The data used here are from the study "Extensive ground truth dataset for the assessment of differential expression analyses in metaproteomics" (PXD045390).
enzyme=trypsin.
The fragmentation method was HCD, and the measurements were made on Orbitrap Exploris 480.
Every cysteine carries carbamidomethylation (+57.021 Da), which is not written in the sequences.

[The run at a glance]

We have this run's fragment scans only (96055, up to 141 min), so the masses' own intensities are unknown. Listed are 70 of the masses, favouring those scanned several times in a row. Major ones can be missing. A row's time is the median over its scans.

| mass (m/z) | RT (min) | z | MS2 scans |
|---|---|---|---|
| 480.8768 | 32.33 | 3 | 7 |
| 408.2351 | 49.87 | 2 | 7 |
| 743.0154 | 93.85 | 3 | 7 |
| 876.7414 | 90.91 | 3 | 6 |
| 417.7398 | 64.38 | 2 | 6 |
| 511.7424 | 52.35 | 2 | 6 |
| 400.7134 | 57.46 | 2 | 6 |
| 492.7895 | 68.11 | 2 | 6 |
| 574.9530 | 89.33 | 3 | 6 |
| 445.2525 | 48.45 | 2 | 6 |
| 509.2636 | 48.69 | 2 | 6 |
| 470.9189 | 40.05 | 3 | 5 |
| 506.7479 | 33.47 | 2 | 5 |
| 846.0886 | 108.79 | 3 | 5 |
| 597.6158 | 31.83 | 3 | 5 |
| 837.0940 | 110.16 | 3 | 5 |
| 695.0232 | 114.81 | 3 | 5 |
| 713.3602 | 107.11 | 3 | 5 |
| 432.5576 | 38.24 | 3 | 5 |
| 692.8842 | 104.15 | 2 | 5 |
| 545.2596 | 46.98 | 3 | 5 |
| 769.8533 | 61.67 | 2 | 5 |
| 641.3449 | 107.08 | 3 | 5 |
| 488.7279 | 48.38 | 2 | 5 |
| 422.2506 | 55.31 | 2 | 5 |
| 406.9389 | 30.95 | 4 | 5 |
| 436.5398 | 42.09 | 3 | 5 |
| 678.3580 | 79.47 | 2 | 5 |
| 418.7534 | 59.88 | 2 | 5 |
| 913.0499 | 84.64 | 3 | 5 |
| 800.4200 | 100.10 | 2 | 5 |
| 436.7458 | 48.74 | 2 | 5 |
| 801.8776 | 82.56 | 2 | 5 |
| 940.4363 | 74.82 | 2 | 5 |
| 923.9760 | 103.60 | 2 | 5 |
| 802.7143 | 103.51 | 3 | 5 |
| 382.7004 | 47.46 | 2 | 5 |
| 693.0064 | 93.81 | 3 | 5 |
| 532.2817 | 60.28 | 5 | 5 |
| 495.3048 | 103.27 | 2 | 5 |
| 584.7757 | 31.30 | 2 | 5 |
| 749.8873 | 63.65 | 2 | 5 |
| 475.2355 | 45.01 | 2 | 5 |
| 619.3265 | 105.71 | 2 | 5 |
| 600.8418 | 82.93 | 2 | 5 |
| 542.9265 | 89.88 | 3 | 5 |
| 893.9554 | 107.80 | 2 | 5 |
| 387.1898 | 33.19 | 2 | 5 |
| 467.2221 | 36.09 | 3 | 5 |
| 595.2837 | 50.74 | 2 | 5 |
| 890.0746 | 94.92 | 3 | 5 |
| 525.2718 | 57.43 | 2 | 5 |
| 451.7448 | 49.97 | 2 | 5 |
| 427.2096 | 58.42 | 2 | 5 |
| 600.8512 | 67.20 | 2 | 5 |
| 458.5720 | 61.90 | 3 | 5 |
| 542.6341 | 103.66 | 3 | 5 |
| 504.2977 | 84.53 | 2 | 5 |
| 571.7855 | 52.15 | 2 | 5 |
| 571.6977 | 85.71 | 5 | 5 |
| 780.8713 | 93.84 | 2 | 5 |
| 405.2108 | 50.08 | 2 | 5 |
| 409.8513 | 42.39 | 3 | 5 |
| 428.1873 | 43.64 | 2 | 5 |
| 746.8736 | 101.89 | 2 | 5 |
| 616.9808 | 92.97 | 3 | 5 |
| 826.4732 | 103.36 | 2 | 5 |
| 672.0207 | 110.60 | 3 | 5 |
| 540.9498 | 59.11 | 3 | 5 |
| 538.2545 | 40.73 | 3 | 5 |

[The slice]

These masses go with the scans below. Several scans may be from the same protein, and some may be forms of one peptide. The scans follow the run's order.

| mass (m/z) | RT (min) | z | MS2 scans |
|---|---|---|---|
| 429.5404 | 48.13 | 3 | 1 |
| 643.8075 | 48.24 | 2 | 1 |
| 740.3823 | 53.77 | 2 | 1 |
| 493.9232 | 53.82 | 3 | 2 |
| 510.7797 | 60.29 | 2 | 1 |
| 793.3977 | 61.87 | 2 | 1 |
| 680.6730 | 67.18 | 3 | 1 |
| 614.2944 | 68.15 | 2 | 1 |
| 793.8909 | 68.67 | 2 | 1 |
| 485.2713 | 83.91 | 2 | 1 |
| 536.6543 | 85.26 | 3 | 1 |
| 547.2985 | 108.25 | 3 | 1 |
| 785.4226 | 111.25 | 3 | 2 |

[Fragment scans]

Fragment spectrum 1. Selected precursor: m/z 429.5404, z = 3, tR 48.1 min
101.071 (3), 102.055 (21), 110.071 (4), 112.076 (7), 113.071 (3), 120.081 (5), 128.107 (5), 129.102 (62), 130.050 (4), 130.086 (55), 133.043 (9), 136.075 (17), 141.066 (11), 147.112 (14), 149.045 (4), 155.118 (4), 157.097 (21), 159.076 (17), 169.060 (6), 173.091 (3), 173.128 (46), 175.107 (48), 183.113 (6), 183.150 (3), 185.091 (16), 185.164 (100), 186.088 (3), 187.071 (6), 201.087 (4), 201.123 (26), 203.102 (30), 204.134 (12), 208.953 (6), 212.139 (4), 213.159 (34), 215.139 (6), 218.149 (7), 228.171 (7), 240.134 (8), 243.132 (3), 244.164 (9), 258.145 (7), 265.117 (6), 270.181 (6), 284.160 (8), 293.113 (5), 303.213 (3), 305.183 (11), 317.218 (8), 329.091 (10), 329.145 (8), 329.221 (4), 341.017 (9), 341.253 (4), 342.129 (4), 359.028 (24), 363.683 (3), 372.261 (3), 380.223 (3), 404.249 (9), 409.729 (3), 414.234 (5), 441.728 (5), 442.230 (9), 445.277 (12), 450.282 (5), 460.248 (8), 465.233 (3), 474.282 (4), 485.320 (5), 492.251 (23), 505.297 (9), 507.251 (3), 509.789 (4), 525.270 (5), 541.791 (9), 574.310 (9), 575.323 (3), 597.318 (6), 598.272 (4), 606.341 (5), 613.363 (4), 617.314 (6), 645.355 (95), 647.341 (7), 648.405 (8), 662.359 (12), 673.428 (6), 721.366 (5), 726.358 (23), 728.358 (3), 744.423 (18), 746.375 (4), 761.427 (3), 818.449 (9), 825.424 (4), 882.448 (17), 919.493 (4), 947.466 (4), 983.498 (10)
Peak labels: 147.112 [y1 +K], 244.164 [y2 +P], 372.261 [y3 +K], 648.405 [y5 +YL], 187.071 [b2 +EG], 129.102 [y1-H2O], 130.086 [y1-NH3], 380.223 [y6-H2O^2], 169.060 [b2-H2O], 329.091 [b3-H2O], 102.055 [a1], 159.076 [a2], 133.043 [immonium C(cam)], 136.075 [immonium Y]
Best candidate: EGCYEYLKPK
ID confidence: 90%
Lower-ranked matches: none found
Protein: Aldehyde dehydrogenase (RL2745, Q1MFP0, Rhizobium johnstonii)
Probable second peptide in the scan: VKIPEDTTVSAK/3 at m/z 429.91, with 218.149 [y2], 228.171 [b2], 305.183 [y3], 341.253 [b3], 404.249 [y4], 505.297 [y5], 606.341 [y6], 721.366 [y7], 947.466 [y9]

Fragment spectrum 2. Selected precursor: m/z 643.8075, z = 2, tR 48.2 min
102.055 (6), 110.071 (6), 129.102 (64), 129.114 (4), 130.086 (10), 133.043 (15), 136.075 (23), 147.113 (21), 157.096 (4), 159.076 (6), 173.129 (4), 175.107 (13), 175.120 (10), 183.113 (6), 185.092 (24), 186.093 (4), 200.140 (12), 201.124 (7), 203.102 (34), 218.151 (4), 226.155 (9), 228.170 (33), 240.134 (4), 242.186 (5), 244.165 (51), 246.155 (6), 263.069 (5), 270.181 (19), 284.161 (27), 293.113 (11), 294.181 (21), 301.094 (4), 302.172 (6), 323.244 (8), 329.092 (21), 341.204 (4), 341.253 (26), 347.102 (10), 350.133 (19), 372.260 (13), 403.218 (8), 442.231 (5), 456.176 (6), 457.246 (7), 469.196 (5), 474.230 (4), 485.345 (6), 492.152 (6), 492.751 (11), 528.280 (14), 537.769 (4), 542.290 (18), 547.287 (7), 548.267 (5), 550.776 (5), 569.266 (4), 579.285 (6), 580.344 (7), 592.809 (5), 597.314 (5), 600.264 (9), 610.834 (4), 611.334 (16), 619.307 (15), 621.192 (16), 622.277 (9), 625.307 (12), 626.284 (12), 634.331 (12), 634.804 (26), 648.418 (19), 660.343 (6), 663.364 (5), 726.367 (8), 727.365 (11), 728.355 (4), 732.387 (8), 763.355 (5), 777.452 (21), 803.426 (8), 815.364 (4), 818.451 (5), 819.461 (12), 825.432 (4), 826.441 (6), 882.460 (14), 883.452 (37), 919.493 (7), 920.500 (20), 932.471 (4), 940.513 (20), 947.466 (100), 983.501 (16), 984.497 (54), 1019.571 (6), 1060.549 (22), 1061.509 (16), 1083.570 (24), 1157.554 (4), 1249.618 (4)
Same neutral mass as scan 1, in a different charge state and at about the same time. Shared peaks include that scan's y1, y2 and y3.
Peak labels: 147.113 [y1 +K], 244.165 [y2 +P], 372.260 [y3 +K], 485.345 [y4 +L], 777.452 [y6 +EY], 940.513 [y7 +Y], 550.776 [y8^2 +C], 1157.554 [y9 +G], 579.285 [y9^2], 347.102 [b3 +EGC], 129.102 [y1-H2O], 130.086 [y1-NH3], 226.155 [y2-H2O], 329.092 [b3-H2O], 492.152 [b4-H2O], 621.192 [b5-H2O], 102.055 [a1], 159.076 [a2], 634.804 [precursor-H2O^2], 456.176 [internal-YEY], 133.043 [immonium C(cam)], 136.075 [immonium Y]
Best candidate: EGCYEYLKPK
ID confidence: 99%
Lower-ranked matches: none found
Protein: Aldehyde dehydrogenase (RL2745, Q1MFP0, Rhizobium johnstonii)

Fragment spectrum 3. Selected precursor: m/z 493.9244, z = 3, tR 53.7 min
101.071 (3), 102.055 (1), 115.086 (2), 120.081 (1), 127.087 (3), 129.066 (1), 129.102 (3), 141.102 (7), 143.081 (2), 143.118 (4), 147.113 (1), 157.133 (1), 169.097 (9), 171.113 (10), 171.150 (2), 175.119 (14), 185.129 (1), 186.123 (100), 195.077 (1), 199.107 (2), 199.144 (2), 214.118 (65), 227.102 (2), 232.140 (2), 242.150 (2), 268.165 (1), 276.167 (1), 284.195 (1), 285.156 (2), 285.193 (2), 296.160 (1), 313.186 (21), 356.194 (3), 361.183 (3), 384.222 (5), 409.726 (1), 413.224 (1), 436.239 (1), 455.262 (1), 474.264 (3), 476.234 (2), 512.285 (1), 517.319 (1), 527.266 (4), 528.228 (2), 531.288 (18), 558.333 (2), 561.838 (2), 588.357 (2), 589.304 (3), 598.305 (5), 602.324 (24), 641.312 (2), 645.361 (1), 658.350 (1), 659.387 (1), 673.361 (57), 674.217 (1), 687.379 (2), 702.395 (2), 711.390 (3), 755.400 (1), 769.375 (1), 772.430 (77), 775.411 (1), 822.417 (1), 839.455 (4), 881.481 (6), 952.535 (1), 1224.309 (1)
Peak labels: 175.119 [y1 +R], 276.167 [y2 +T], 413.224 [y3 +H], 527.266 [y4 +N], 598.305 [y5 +A], 711.390 [y6 +L], 356.194 [y6^2], 839.455 [y7 +Q], 952.535 [y8 +I], 512.285 [y9^2 +A], 199.107 [b2 +TP], 528.228 [b5 +EEA], 641.312 [b6 +I], 769.375 [b7 +Q], 822.417 [y7-NH3], 171.113 [a2], 101.071 [immonium Q], 102.055 [immonium E]
Best candidate: TPEEAIQLANHTR
ID confidence: 90%
Lower-ranked matches: none found
Protein: Aldehyde dehydrogenase (RL2745, Q1MFP0, Rhizobium johnstonii)
Probable second peptide in the scan: NVVAAGLADR/2 at m/z 493.27, with 214.118 [b2], 313.186 [b3], 361.183 [y3], 384.222 [b4], 455.262 [b5], 474.264 [y4], 531.288 [y5], 602.324 [y6], 673.361 [y7], 772.430 [y8]

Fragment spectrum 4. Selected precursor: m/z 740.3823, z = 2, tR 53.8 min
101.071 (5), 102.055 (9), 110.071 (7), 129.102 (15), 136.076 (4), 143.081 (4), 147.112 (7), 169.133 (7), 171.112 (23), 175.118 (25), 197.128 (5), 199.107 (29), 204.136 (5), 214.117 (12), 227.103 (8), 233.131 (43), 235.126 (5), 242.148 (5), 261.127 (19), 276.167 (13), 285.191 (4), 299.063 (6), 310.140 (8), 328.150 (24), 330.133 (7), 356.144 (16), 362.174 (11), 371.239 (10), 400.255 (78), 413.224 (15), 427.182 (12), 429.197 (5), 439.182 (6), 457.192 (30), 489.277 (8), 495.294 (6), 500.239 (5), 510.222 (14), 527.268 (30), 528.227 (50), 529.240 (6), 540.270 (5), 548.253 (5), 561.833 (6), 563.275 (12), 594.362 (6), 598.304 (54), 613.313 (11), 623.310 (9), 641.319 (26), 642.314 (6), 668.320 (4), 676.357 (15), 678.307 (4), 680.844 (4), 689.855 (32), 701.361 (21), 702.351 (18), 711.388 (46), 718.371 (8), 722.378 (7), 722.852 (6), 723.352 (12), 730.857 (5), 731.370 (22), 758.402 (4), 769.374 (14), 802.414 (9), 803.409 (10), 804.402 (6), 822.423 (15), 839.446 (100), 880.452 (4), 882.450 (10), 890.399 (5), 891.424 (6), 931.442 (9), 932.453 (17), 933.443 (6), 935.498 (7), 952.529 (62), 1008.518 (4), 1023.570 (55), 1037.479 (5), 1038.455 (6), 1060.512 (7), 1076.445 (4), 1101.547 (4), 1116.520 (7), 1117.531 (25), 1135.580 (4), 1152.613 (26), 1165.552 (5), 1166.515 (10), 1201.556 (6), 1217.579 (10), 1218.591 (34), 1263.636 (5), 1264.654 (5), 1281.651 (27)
The same neutral mass as scan 3, at another charge and at about the same time. Shared peaks include scan 3's y1, y2, y3, y4, y5, y6, y7 and y8.
Peak labels: 175.118 [y1 +R], 276.167 [y2 +T], 413.224 [y3 +H], 527.268 [y4 +N], 598.304 [y5 +A], 711.388 [y6 +L], 839.446 [y7 +Q], 952.529 [y8 +I], 1023.570 [y9 +A], 1152.613 [y10 +E], 1281.651 [y11 +E], 689.855 [y12^2 +P], 199.107 [b2 +TP], 328.150 [b3 +E], 457.192 [b4 +E], 528.227 [b5 +A], 641.319 [b6 +I], 769.374 [b7 +Q], 882.450 [b8 +L], 822.423 [y7-NH3], 1135.580 [y10-NH3], 1263.636 [y11-H2O], 680.844 [y12-H2O^2], 310.140 [b3-H2O], 439.182 [b4-H2O], 510.222 [b5-H2O], 171.112 [a2], 429.197 [a4], 613.313 [a6], 731.370 [precursor-H2O^2], 227.103 [internal-PE], 242.148 [internal-IQ], 356.144 [internal-PEE], 427.182 [internal-PEEA], 668.320 [internal-PEEAIQ], 101.071 [immonium Q], 102.055 [immonium E], 110.071 [immonium H]
Best candidate: TPEEAIQLANHTR
ID confidence: 99%
Lower-ranked matches: none found
Protein: Aldehyde dehydrogenase (RL2745, Q1MFP0, Rhizobium johnstonii)

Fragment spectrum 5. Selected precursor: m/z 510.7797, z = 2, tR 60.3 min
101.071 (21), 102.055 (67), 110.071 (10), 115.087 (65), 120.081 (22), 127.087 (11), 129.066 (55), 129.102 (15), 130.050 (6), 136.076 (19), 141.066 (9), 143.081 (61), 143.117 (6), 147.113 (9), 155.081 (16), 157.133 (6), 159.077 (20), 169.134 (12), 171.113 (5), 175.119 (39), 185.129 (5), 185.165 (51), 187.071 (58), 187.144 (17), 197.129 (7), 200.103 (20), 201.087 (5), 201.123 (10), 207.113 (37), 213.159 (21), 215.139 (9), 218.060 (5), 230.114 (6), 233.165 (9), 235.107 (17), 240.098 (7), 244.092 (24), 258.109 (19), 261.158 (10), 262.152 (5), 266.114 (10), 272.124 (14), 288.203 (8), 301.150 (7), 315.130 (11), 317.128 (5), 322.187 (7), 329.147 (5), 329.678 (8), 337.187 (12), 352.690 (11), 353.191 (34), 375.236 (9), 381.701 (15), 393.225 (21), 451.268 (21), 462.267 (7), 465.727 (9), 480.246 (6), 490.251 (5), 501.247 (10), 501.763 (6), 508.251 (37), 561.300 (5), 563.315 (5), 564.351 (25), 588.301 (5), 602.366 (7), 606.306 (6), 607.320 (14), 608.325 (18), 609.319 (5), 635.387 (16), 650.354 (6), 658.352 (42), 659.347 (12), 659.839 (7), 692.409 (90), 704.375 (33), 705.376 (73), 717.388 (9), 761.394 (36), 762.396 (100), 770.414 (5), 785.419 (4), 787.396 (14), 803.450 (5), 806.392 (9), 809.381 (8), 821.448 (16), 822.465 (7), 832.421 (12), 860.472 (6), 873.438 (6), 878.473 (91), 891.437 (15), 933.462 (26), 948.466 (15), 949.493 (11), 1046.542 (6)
Peak labels: 175.119 [y1 +R], 288.203 [y2 +L], 451.268 [y3 +Y], 564.351 [y4 +L], 635.387 [y5 +A], 692.409 [y6 +G], 821.448 [y7 +E], 878.473 [y8 +G], 143.081 [b2 +AA], 200.103 [b3 +G], 329.147 [b4 +E], 115.087 [a2], 301.150 [a4], 240.098 [internal-AGE-H2O], 244.092 [internal-GEG], 258.109 [internal-AGE], 315.130 [internal-AGEG], 102.055 [immonium E], 136.076 [immonium Y]
Best candidate: AAGEGALYLR
ID confidence: 99%
Lower-ranked matches: none found
Protein: Aldehyde dehydrogenase (RL2745, Q1MFP0, Rhizobium johnstonii)
Probable second peptide in the scan: SFEPADISR/2 at m/z 511.25, with 235.107 [b2], 262.152 [y2], 375.236 [y3], 561.300 [y5], 658.352 [y6], 787.396 [y7]

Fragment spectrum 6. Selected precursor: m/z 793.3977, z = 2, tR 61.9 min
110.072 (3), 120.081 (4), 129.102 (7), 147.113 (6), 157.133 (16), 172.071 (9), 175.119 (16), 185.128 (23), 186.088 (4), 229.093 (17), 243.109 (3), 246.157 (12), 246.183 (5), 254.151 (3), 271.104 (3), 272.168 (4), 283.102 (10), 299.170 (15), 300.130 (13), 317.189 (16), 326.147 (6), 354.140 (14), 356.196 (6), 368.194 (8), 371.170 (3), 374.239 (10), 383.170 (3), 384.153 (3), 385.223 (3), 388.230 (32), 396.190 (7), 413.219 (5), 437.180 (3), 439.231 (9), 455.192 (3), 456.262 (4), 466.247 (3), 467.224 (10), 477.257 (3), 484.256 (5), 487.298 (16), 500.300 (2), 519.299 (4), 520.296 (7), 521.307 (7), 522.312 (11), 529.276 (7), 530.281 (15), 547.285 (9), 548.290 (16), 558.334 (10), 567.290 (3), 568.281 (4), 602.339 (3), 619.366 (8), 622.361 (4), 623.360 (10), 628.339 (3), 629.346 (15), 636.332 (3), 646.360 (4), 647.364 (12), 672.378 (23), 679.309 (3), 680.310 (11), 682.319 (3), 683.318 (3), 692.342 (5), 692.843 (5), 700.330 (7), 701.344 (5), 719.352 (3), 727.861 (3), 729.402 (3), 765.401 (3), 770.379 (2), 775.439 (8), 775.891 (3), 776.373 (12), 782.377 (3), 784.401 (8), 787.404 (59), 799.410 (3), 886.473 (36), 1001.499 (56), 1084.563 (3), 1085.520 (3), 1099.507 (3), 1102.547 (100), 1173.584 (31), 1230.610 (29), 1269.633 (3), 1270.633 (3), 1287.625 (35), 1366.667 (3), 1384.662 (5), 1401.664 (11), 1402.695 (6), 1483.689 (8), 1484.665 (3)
Peak labels: 175.119 [y1 +R], 246.157 [y2 +A], 317.189 [y3 +A], 388.230 [y4 +A], 487.298 [y5 +V], 558.334 [y6 +A], 672.378 [y7 +N], 787.404 [y8 +D], 886.473 [y9 +V], 1001.499 [y10 +D], 1102.547 [y11 +T], 1173.584 [y12 +A], 1230.610 [y13 +G], 1287.625 [y14 +G], 1401.664 [y15 +N], 701.344 [y15^2], 185.128 [b2 +LA], 299.170 [b3 +N], 356.196 [b4 +G], 413.219 [b5 +G], 484.256 [b6 +A], 700.330 [b8 +TD], 1099.507 [b12], 770.379 [y8-NH3], 1085.520 [y11-NH3], 692.342 [y15-H2O^2], 727.861 [y16-H2O^2], 396.190 [b5-NH3], 467.224 [b6-NH3], 567.290 [b7-H2O], 682.319 [b8-H2O], 157.133 [a2], 784.401 [precursor-H2O^2], 172.071 [internal-NG], 186.088 [internal-AN], 229.093 [internal-NGG], 243.109 [internal-ANG], 300.130 [internal-ANGG], 692.843 [y15-H2O^2 M+1]
Best candidate: LANGGATDVDNAVAAAR
ID confidence: 99%
Lower-ranked matches: none found
Protein: Aldehyde dehydrogenase (RL2745, Q1MFP0, Rhizobium johnstonii)

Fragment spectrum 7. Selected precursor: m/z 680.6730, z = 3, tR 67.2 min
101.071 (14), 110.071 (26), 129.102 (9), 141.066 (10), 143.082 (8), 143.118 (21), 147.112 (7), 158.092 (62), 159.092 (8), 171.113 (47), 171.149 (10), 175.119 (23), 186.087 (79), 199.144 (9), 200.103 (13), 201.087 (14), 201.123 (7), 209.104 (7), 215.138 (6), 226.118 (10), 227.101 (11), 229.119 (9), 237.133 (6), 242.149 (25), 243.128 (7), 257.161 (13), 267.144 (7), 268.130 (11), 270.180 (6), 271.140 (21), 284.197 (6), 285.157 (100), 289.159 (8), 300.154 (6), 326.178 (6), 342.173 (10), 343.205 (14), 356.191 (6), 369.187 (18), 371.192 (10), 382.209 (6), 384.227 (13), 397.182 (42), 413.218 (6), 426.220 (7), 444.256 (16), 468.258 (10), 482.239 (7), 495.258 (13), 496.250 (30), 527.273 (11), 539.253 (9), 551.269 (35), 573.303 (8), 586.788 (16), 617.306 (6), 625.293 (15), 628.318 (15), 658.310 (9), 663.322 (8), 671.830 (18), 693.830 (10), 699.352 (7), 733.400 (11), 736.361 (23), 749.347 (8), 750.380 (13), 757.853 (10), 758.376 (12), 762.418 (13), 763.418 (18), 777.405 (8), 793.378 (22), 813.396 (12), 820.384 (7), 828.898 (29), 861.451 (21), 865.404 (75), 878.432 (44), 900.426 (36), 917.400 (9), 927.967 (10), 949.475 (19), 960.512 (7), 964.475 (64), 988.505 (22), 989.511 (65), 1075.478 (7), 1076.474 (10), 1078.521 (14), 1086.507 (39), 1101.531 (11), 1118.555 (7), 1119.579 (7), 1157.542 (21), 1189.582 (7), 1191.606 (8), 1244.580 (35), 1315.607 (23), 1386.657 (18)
Peak labels: 175.119 [y1 +R], 289.159 [y2 +N], 426.220 [y3 +H], 527.273 [y4 +T], 628.318 [y5 +T], 699.352 [y6 +A], 813.396 [y7 +N], 900.426 [y8 +S], 1086.507 [y9 +W], 1157.542 [y10 +A], 1244.580 [y11 +S], 1315.607 [y12 +A], 658.310 [y12^2], 1386.657 [y13 +A], 693.830 [y13^2], 757.853 [y14^2 +Q], 793.378 [y15^2 +A], 828.898 [y16^2 +A], 878.432 [y17^2 +V], 927.967 [y18^2 +V], 186.087 [b2 +NA], 285.157 [b3 +V], 384.227 [b4 +V], 749.347 [y14-NH3^2], 820.384 [y16-NH3^2], 267.144 [b3-H2O], 268.130 [b3-NH3], 158.092 [a2], 257.161 [a3], 143.082 [internal-AA], 143.118 [internal-AV-CO], 171.113 [internal-AV], 171.149 [internal-VV-CO], 199.144 [internal-VV], 200.103 [internal-AQ], 242.149 [internal-VAA], 270.180 [internal-AVV], 271.140 [internal-AAQ], 101.071 [immonium Q], 110.071 [immonium H], 159.092 [immonium W]
Best candidate: NAVVAAQAASAWSNATTHNR
ID confidence: 99%
Lower-ranked matches: none found
Protein: Aldehyde dehydrogenase (RL2745, Q1MFP0, Rhizobium johnstonii)

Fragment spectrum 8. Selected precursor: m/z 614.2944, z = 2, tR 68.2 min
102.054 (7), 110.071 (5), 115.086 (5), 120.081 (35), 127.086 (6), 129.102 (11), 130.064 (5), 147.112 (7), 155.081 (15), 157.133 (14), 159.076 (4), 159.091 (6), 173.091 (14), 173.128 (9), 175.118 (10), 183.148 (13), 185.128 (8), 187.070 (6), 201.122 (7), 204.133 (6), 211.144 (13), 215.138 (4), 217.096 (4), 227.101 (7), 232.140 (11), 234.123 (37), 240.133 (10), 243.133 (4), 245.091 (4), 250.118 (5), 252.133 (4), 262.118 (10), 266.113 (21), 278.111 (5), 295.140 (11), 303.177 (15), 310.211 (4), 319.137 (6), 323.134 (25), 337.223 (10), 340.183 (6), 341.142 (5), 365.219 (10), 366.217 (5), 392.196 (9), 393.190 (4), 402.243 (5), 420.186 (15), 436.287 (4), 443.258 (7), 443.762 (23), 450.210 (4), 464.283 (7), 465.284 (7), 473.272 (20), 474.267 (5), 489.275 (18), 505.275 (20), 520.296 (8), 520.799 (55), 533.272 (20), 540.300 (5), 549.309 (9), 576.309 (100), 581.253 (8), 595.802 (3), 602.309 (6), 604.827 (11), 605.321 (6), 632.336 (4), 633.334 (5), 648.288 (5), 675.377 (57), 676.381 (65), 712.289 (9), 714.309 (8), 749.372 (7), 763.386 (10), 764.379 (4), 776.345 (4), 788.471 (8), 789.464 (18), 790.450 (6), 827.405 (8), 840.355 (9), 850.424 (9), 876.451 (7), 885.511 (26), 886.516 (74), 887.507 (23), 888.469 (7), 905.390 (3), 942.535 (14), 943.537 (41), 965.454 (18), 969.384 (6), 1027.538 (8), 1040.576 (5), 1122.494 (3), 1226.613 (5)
Peak labels: 147.112 [y1 +K], 204.133 [y2 +G], 473.272 [y5 +PAT], 602.309 [y6 +E], 749.372 [y7 +F], 850.424 [y8 +T], 965.454 [y9 +D], 262.118 [b2 +NF], 129.102 [y1-H2O], 245.091 [b2-NH3], 234.123 [a2], 102.054 [immonium E], 120.081 [immonium F]
Best candidate: NFDTFEPATGK at M+1
ID confidence: 85%
Lower-ranked matches: none found
Protein: Aldehyde dehydrogenase (RL2745, Q1MFP0, Rhizobium johnstonii)

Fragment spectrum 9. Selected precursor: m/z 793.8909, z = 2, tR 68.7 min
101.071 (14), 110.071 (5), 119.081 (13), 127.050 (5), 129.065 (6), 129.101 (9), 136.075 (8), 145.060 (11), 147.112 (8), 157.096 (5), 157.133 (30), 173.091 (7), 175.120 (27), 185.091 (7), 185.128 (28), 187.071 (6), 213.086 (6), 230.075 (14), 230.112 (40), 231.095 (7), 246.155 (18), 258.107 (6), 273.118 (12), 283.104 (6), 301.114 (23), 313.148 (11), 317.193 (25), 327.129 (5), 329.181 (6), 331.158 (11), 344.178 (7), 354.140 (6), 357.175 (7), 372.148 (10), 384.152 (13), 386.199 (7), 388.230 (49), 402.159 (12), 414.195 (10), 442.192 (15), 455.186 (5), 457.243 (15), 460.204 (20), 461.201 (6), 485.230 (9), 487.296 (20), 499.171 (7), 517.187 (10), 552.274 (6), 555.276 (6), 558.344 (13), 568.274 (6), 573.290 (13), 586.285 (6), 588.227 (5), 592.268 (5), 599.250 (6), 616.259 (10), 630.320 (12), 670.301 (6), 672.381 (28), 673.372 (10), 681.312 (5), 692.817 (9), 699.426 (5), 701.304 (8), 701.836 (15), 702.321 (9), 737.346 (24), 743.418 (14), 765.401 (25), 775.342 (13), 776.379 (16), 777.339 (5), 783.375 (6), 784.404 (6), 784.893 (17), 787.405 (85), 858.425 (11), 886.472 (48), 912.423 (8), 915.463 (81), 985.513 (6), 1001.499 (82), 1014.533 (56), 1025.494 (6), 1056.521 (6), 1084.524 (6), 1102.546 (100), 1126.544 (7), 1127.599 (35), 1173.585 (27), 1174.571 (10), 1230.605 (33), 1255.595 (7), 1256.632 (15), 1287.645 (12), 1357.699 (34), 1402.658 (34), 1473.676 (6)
Against scan 6, this peptide measures about 0.99 Da heavier. Shared peaks include scan 6's y7, y8, y9, y10, y11, y12, y13 and y14. Moved by the same mass, divided by the ion's charge: that scan's b4 to 357.175, b5 to 414.195, b8 to 701.304, y15 to 1402.658, y15^2 to 701.836.
Peak labels: 175.120 [y1 +R], 246.155 [y2 +A], 317.193 [y3 +A], 388.230 [y4 +A], 487.296 [y5 +V], 558.344 [y6 +A], 672.381 [y7 +N], 787.405 [y8 +D], 886.472 [y9 +V], 1001.499 [y10 +D], 1102.546 [y11 +T], 1173.585 [y12 +A], 1230.605 [y13 +G], 1287.645 [y14 +G], 1402.658 [y15 +N[Deamidated]], 701.836 [y15^2], 1473.676 [y16 +A], 737.346 [y16^2], 185.128 [b2 +LA], 357.175 [b4 +N[Deamidated]G], 414.195 [b5 +G], 485.230 [b6 +A], 586.285 [b7 +T], 701.304 [b8 +D], 1084.524 [y11-H2O], 692.817 [y15-H2O^2], 568.274 [b7-H2O], 157.133 [a2], 329.181 [a4], 386.199 [a5], 457.243 [a6], 784.893 [precursor-H2O^2], 101.071 [internal-GA-CO], 129.065 [internal-GA], 173.091 [internal-AT], 187.071 [internal-AN[Deamidated]], 230.075 [internal-DN], 230.112 [internal-GAT], 301.114 [internal-DNA]
Best candidate: LAN[Deamidated]GGATDVDNAVAAAR
ID confidence: 99%
Lower-ranked matches: none found
Protein: Aldehyde dehydrogenase (RL2745, Q1MFP0, Rhizobium johnstonii)

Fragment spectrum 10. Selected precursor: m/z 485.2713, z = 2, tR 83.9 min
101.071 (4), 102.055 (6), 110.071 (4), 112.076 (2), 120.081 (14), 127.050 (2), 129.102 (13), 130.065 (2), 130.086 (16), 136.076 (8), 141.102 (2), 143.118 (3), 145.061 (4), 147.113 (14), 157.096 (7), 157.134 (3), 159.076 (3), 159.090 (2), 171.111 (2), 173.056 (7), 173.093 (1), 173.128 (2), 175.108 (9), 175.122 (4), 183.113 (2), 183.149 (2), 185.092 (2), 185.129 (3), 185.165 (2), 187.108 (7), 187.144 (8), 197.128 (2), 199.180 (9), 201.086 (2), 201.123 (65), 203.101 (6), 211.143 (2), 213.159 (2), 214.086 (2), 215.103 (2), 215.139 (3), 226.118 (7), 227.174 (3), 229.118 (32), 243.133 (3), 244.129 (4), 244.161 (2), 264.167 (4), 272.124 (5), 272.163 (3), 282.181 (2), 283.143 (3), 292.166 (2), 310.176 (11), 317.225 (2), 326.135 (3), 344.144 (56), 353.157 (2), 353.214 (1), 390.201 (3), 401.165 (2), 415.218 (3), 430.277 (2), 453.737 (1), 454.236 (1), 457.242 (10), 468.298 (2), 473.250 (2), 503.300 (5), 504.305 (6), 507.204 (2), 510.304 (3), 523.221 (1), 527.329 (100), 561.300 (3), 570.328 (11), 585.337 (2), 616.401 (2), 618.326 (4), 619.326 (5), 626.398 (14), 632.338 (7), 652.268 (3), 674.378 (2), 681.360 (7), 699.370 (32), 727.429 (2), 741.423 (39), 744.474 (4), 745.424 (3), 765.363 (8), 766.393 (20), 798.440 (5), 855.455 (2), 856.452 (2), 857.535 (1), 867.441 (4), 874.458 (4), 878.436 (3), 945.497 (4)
Peak labels: 430.277 [y4], 527.329 [y5 +P], 264.167 [y5^2], 626.398 [y6 +V], 741.423 [y7 +D], 229.118 [b2 +DL], 344.144 [b3 +D], 510.304 [y5-NH3], 326.135 [b3-H2O], 201.123 [a2], 157.134 [internal-LA-CO], 183.149 [internal-PL-CO], 185.129 [internal-LA], 187.108 [internal-DV-CO], 197.128 [internal-VP], 211.143 [internal-PL], 215.103 [internal-DV], 282.181 [internal-PLA]
Best candidate: DLDVPLAAR
ID confidence: 85%
Lower-ranked matches: none found
Protein: Aldehyde dehydrogenase (RL2745, Q1MFP0, Rhizobium johnstonii)
Probable second peptide in the scan: DGVEIFYK/2 at m/z 485.75, with 147.113 [y1], 173.056 [b2], 272.124 [b3], 310.176 [y2], 401.165 [b4], 457.242 [y3], 570.328 [y4], 699.370 [y5], 798.440 [y6], 855.455 [y7]

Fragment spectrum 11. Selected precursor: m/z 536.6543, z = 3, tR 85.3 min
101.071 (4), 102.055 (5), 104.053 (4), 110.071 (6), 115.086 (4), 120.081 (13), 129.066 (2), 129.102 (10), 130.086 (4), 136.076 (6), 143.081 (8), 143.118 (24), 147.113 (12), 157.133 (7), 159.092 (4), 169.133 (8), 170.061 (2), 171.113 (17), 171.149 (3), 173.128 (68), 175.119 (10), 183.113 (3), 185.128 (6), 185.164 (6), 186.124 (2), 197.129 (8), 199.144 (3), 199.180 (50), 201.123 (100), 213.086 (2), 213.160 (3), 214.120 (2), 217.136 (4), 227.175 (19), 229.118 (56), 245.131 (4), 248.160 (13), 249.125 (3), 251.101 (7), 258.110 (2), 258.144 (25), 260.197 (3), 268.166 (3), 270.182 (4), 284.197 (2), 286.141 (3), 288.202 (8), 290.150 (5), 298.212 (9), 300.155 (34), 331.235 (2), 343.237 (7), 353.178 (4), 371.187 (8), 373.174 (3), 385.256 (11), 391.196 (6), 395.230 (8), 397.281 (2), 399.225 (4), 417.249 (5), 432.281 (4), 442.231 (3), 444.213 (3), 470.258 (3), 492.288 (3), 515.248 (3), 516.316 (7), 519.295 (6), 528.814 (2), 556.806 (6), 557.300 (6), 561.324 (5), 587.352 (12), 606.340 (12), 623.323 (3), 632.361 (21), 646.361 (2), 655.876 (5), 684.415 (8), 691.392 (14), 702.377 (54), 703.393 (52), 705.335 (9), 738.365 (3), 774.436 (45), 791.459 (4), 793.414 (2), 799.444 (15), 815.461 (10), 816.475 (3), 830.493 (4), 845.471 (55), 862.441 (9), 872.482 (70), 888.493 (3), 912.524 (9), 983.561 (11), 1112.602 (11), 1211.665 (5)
Peak labels: 175.119 [y1 +R], 288.202 [y2 +I], 385.256 [y3 +P], 684.415 [y6 +NGK], 799.444 [y7 +D], 912.524 [y8 +I], 983.561 [y9 +A], 492.288 [y9^2], 1112.602 [y10 +E], 556.806 [y10^2], 1211.665 [y11 +V], 606.340 [y11^2], 655.876 [y12^2 +V], 691.392 [y13^2 +A], 227.175 [b2 +LI], 298.212 [b3 +A], 397.281 [b4 +V], 199.180 [a2], 102.055 [immonium E]
Best candidate: LIAVVEAIDNGKPIR
ID confidence: 99%
Lower-ranked matches: none found
Protein: Aldehyde dehydrogenase (RL2745, Q1MFP0, Rhizobium johnstonii)
Probable second peptide in the scan: DLAAAAETALK/2 at m/z 537.29, with 147.113 [y1], 229.118 [b2], 260.197 [y2], 300.155 [b3], 331.235 [y3], 432.281 [y4], 442.231 [b5], 561.324 [y5], 632.361 [y6], 703.393 [y7], 774.436 [y8], 845.471 [y9]

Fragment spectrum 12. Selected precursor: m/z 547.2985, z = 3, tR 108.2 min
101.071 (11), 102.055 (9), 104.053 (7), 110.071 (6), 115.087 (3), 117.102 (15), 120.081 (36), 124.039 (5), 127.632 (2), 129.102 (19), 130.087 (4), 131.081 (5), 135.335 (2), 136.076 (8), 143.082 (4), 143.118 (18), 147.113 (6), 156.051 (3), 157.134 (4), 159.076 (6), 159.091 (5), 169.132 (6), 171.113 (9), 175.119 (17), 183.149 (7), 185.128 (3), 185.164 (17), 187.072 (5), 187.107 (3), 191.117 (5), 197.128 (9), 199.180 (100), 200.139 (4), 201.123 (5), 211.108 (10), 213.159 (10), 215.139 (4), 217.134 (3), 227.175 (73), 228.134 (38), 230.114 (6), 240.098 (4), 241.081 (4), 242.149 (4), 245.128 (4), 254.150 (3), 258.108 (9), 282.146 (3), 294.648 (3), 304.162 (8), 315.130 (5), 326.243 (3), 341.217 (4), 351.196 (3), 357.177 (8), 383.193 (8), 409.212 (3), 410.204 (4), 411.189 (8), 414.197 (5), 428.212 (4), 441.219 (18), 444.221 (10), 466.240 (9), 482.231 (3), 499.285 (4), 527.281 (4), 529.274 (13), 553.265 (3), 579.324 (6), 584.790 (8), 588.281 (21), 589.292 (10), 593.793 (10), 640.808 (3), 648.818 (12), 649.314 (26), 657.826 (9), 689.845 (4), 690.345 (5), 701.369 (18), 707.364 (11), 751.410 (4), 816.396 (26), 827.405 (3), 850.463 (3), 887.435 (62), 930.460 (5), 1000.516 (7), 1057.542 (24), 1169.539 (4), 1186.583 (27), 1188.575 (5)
Peak labels: 175.119 [y1 +R], 304.162 [y2 +E], 441.219 [y3 +H], 588.281 [y4 +F], 294.648 [y4^2], 701.369 [y5 +L], 816.396 [y6 +D], 887.435 [y7 +A], 444.221 [y7^2], 1000.516 [y8 +I], 1057.542 [y9 +G], 529.274 [y9^2], 1186.583 [y10 +E], 593.793 [y10^2], 657.826 [y11^2 +Q], 707.364 [y12^2 +V], 227.175 [b2 +LL], 326.243 [b3 +V], 1169.539 [y10-NH3], 584.790 [y10-H2O^2], 648.818 [y11-H2O^2], 649.314 [y11-NH3^2], 199.180 [a2], 143.118 [internal-GI-CO], 157.134 [internal-IA-CO], 159.076 [internal-EG-CO], 171.113 [internal-GI], 185.128 [internal-IA], 185.164 [internal-LV-CO], 187.072 [internal-EG], 200.139 [internal-VQ-CO], 213.159 [internal-LV], 228.134 [internal-VQ], 230.114 [internal-QE-CO], 240.098 [internal-QE-H2O], 242.149 [internal-GIA], 258.108 [internal-QE], 315.130 [internal-QEG], 341.217 [internal-LVQ], 357.177 [internal-VQE], 414.197 [internal-VQEG], 428.212 [internal-QEGI], 101.071 [immonium Q], 102.055 [immonium E], 110.071 [immonium H], 120.081 [immonium F]
Best candidate: LLVQEGIADLFHER
ID confidence: 99%
Lower-ranked matches: none found
Protein: Aldehyde dehydrogenase (RL2745, Q1MFP0, Rhizobium johnstonii)

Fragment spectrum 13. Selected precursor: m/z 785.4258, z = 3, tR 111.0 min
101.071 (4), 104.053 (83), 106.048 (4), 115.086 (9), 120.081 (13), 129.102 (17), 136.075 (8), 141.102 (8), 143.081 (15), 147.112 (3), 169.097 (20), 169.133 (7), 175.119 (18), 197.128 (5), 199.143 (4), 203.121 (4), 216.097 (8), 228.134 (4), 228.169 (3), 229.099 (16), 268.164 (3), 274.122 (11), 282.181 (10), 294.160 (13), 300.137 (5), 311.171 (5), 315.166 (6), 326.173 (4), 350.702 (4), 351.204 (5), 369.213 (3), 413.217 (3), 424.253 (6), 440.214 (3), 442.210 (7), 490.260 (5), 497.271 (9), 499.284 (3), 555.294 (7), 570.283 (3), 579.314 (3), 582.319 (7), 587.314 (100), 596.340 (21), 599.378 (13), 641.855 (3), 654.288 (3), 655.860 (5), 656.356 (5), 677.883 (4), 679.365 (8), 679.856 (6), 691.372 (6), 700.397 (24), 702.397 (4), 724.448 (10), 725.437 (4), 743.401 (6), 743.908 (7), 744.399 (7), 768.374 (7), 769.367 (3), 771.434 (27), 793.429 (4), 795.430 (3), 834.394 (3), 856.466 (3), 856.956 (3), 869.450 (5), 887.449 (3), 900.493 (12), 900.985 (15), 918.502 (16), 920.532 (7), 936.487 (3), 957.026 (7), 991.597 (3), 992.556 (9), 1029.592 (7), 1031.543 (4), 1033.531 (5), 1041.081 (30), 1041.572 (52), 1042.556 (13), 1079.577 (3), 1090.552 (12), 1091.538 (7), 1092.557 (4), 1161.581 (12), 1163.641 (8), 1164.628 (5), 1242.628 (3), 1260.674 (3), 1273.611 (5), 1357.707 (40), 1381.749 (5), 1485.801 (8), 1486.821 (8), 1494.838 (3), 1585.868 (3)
Peak labels: 175.119 [y1 +R], 490.260 [y4 +SID], 587.314 [y5 +P], 294.160 [y5^2], 700.397 [y6 +L], 350.702 [y6^2], 771.434 [y7 +A], 918.502 [y8 +F], 1033.531 [y9 +D], 1090.552 [y10 +G], 1161.581 [y11 +A], 1357.707 [y13 +PV], 679.365 [y13^2], 1485.801 [y14 +K], 743.401 [y14^2], 900.493 [y17^2 +SQV], 957.026 [y18^2 +L], 992.556 [y19^2 +A], 1041.081 [y20^2 +P], 143.081 [b2 +AA], 274.122 [b3 +M], 442.210 [b5 +PA], 555.294 [b6 +L], 869.450 [b9 +SQV], 499.284 [b10^2 +K], 570.283 [y5-NH3], 115.086 [a2], 141.102 [internal-PA-CO], 169.097 [internal-PA], 169.133 [internal-PV-CO], 197.128 [internal-PV], 216.097 [internal-SQ], 228.134 [internal-QV], 228.169 [internal-VK], 229.099 [internal-MP], 268.164 [internal-PVA], 282.181 [internal-PAL], 300.137 [internal-AMP], 315.166 [internal-SQV], 369.213 [internal-PALS], 413.217 [internal-MPAL], 440.214 [internal-PVAGD], 497.271 [internal-PALSQ], 596.340 [internal-PALSQV], 101.071 [immonium Q], 104.053 [immonium M], 120.081 [immonium F], 743.908 [y14^2 M+1]
Best candidate: AAMPALSQVKPVAGDFALPSIDR
ID confidence: 99%
Lower-ranked matches: none found
Protein: Aldehyde dehydrogenase (RL2745, Q1MFP0, Rhizobium johnstonii)

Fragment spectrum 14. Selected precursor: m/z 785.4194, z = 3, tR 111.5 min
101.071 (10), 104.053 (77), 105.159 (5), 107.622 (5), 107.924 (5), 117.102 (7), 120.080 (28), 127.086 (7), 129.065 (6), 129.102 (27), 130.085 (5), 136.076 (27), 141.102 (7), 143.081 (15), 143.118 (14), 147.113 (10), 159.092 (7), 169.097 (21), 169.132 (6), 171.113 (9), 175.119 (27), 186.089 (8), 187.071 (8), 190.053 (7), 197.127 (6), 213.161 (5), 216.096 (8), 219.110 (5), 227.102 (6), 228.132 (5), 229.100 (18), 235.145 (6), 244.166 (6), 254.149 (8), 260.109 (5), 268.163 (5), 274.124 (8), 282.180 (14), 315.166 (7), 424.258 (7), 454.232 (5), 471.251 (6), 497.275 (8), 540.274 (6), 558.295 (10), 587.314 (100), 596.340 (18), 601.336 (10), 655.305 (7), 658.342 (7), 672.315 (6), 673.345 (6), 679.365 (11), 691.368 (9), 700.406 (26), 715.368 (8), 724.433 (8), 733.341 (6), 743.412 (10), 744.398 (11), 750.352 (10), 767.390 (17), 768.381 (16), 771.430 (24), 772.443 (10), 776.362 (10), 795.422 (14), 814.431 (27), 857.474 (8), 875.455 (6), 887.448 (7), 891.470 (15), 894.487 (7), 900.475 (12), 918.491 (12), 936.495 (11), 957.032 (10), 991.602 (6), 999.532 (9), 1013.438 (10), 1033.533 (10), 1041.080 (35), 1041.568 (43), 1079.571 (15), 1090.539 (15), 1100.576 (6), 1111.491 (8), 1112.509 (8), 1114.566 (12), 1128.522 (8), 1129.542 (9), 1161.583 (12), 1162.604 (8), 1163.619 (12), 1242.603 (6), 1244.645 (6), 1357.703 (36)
The same precursor as scan 13 and at about the same time. Recurring here: scan 13's y10, y11, y13, y13^2, y14^2, y17^2, y18^2 and y20^2.
Peak labels: 175.119 [y1 +R], 587.314 [y5], 700.406 [y6 +L], 771.430 [y7 +A], 918.491 [y8 +F], 1033.533 [y9 +D], 1090.539 [y10 +G], 1161.583 [y11 +A], 1357.703 [y13 +PV], 679.365 [y13^2], 743.412 [y14^2 +K], 900.475 [y17^2 +SQV], 957.032 [y18^2 +L], 1041.080 [y20^2 +PA], 143.081 [b2 +AA], 274.124 [b3 +M], 891.470 [y17-H2O^2], 875.455 [b18-H2O^2], 228.132 [internal-VAG], 268.163 [internal-PVA], 282.180 [internal-PAL], 315.166 [internal-SQV], 497.275 [internal-PALSQ], 596.340 [internal-PALSQV], 101.071 [immonium Q], 104.053 [immonium M], 120.080 [immonium F]
Best candidate: AAMPALSQVKPVAGDFALPSIDR
ID confidence: 99%
Lower-ranked matches: none found
Protein: Aldehyde dehydrogenase (RL2745, Q1MFP0, Rhizobium johnstonii)

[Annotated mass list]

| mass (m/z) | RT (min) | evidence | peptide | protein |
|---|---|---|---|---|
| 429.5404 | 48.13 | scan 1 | EGCYEYLKPK | Aldehyde dehydrogenase (Q1MFP0) |
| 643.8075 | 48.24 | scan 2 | EGCYEYLKPK | Aldehyde dehydrogenase (Q1MFP0) |
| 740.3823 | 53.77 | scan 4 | TPEEAIQLANHTR | Aldehyde dehydrogenase (Q1MFP0) |
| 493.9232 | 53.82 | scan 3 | TPEEAIQLANHTR | Aldehyde dehydrogenase (Q1MFP0) |
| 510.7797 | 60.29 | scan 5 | AAGEGALYLR | Aldehyde dehydrogenase (Q1MFP0) |
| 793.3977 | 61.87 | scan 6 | LANGGATDVDNAVAAAR | Aldehyde dehydrogenase (Q1MFP0) |
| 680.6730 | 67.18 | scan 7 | NAVVAAQAASAWSNATTHNR | Aldehyde dehydrogenase (Q1MFP0) |
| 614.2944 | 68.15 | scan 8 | NFDTFEPATGK at M+1 | Aldehyde dehydrogenase (Q1MFP0) |
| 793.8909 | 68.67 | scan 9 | LAN[Deamidated]GGATDVDNAVAAAR | Aldehyde dehydrogenase (Q1MFP0) |
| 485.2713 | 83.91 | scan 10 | DLDVPLAAR | Aldehyde dehydrogenase (Q1MFP0) |
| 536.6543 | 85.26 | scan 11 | LIAVVEAIDNGKPIR | Aldehyde dehydrogenase (Q1MFP0) |
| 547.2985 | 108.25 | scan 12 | LLVQEGIADLFHER | Aldehyde dehydrogenase (Q1MFP0) |
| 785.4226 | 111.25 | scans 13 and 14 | AAMPALSQVKPVAGDFALPSIDR | Aldehyde dehydrogenase (Q1MFP0) |

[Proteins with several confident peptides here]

- Scans 1, 2, 3, 4, 5, 6, 7, 8, 9, 10, 11, 12, 13 and 14: 10 peptides of Aldehyde dehydrogenase (RL2745, Q1MFP0, Rhizobium johnstonii). These scans cover residues 49-59, 64-80, 111-125, 129-137, 306-319, 410-422, 478-487, 496-518, 560-579 and 772-781 of its 795 residues.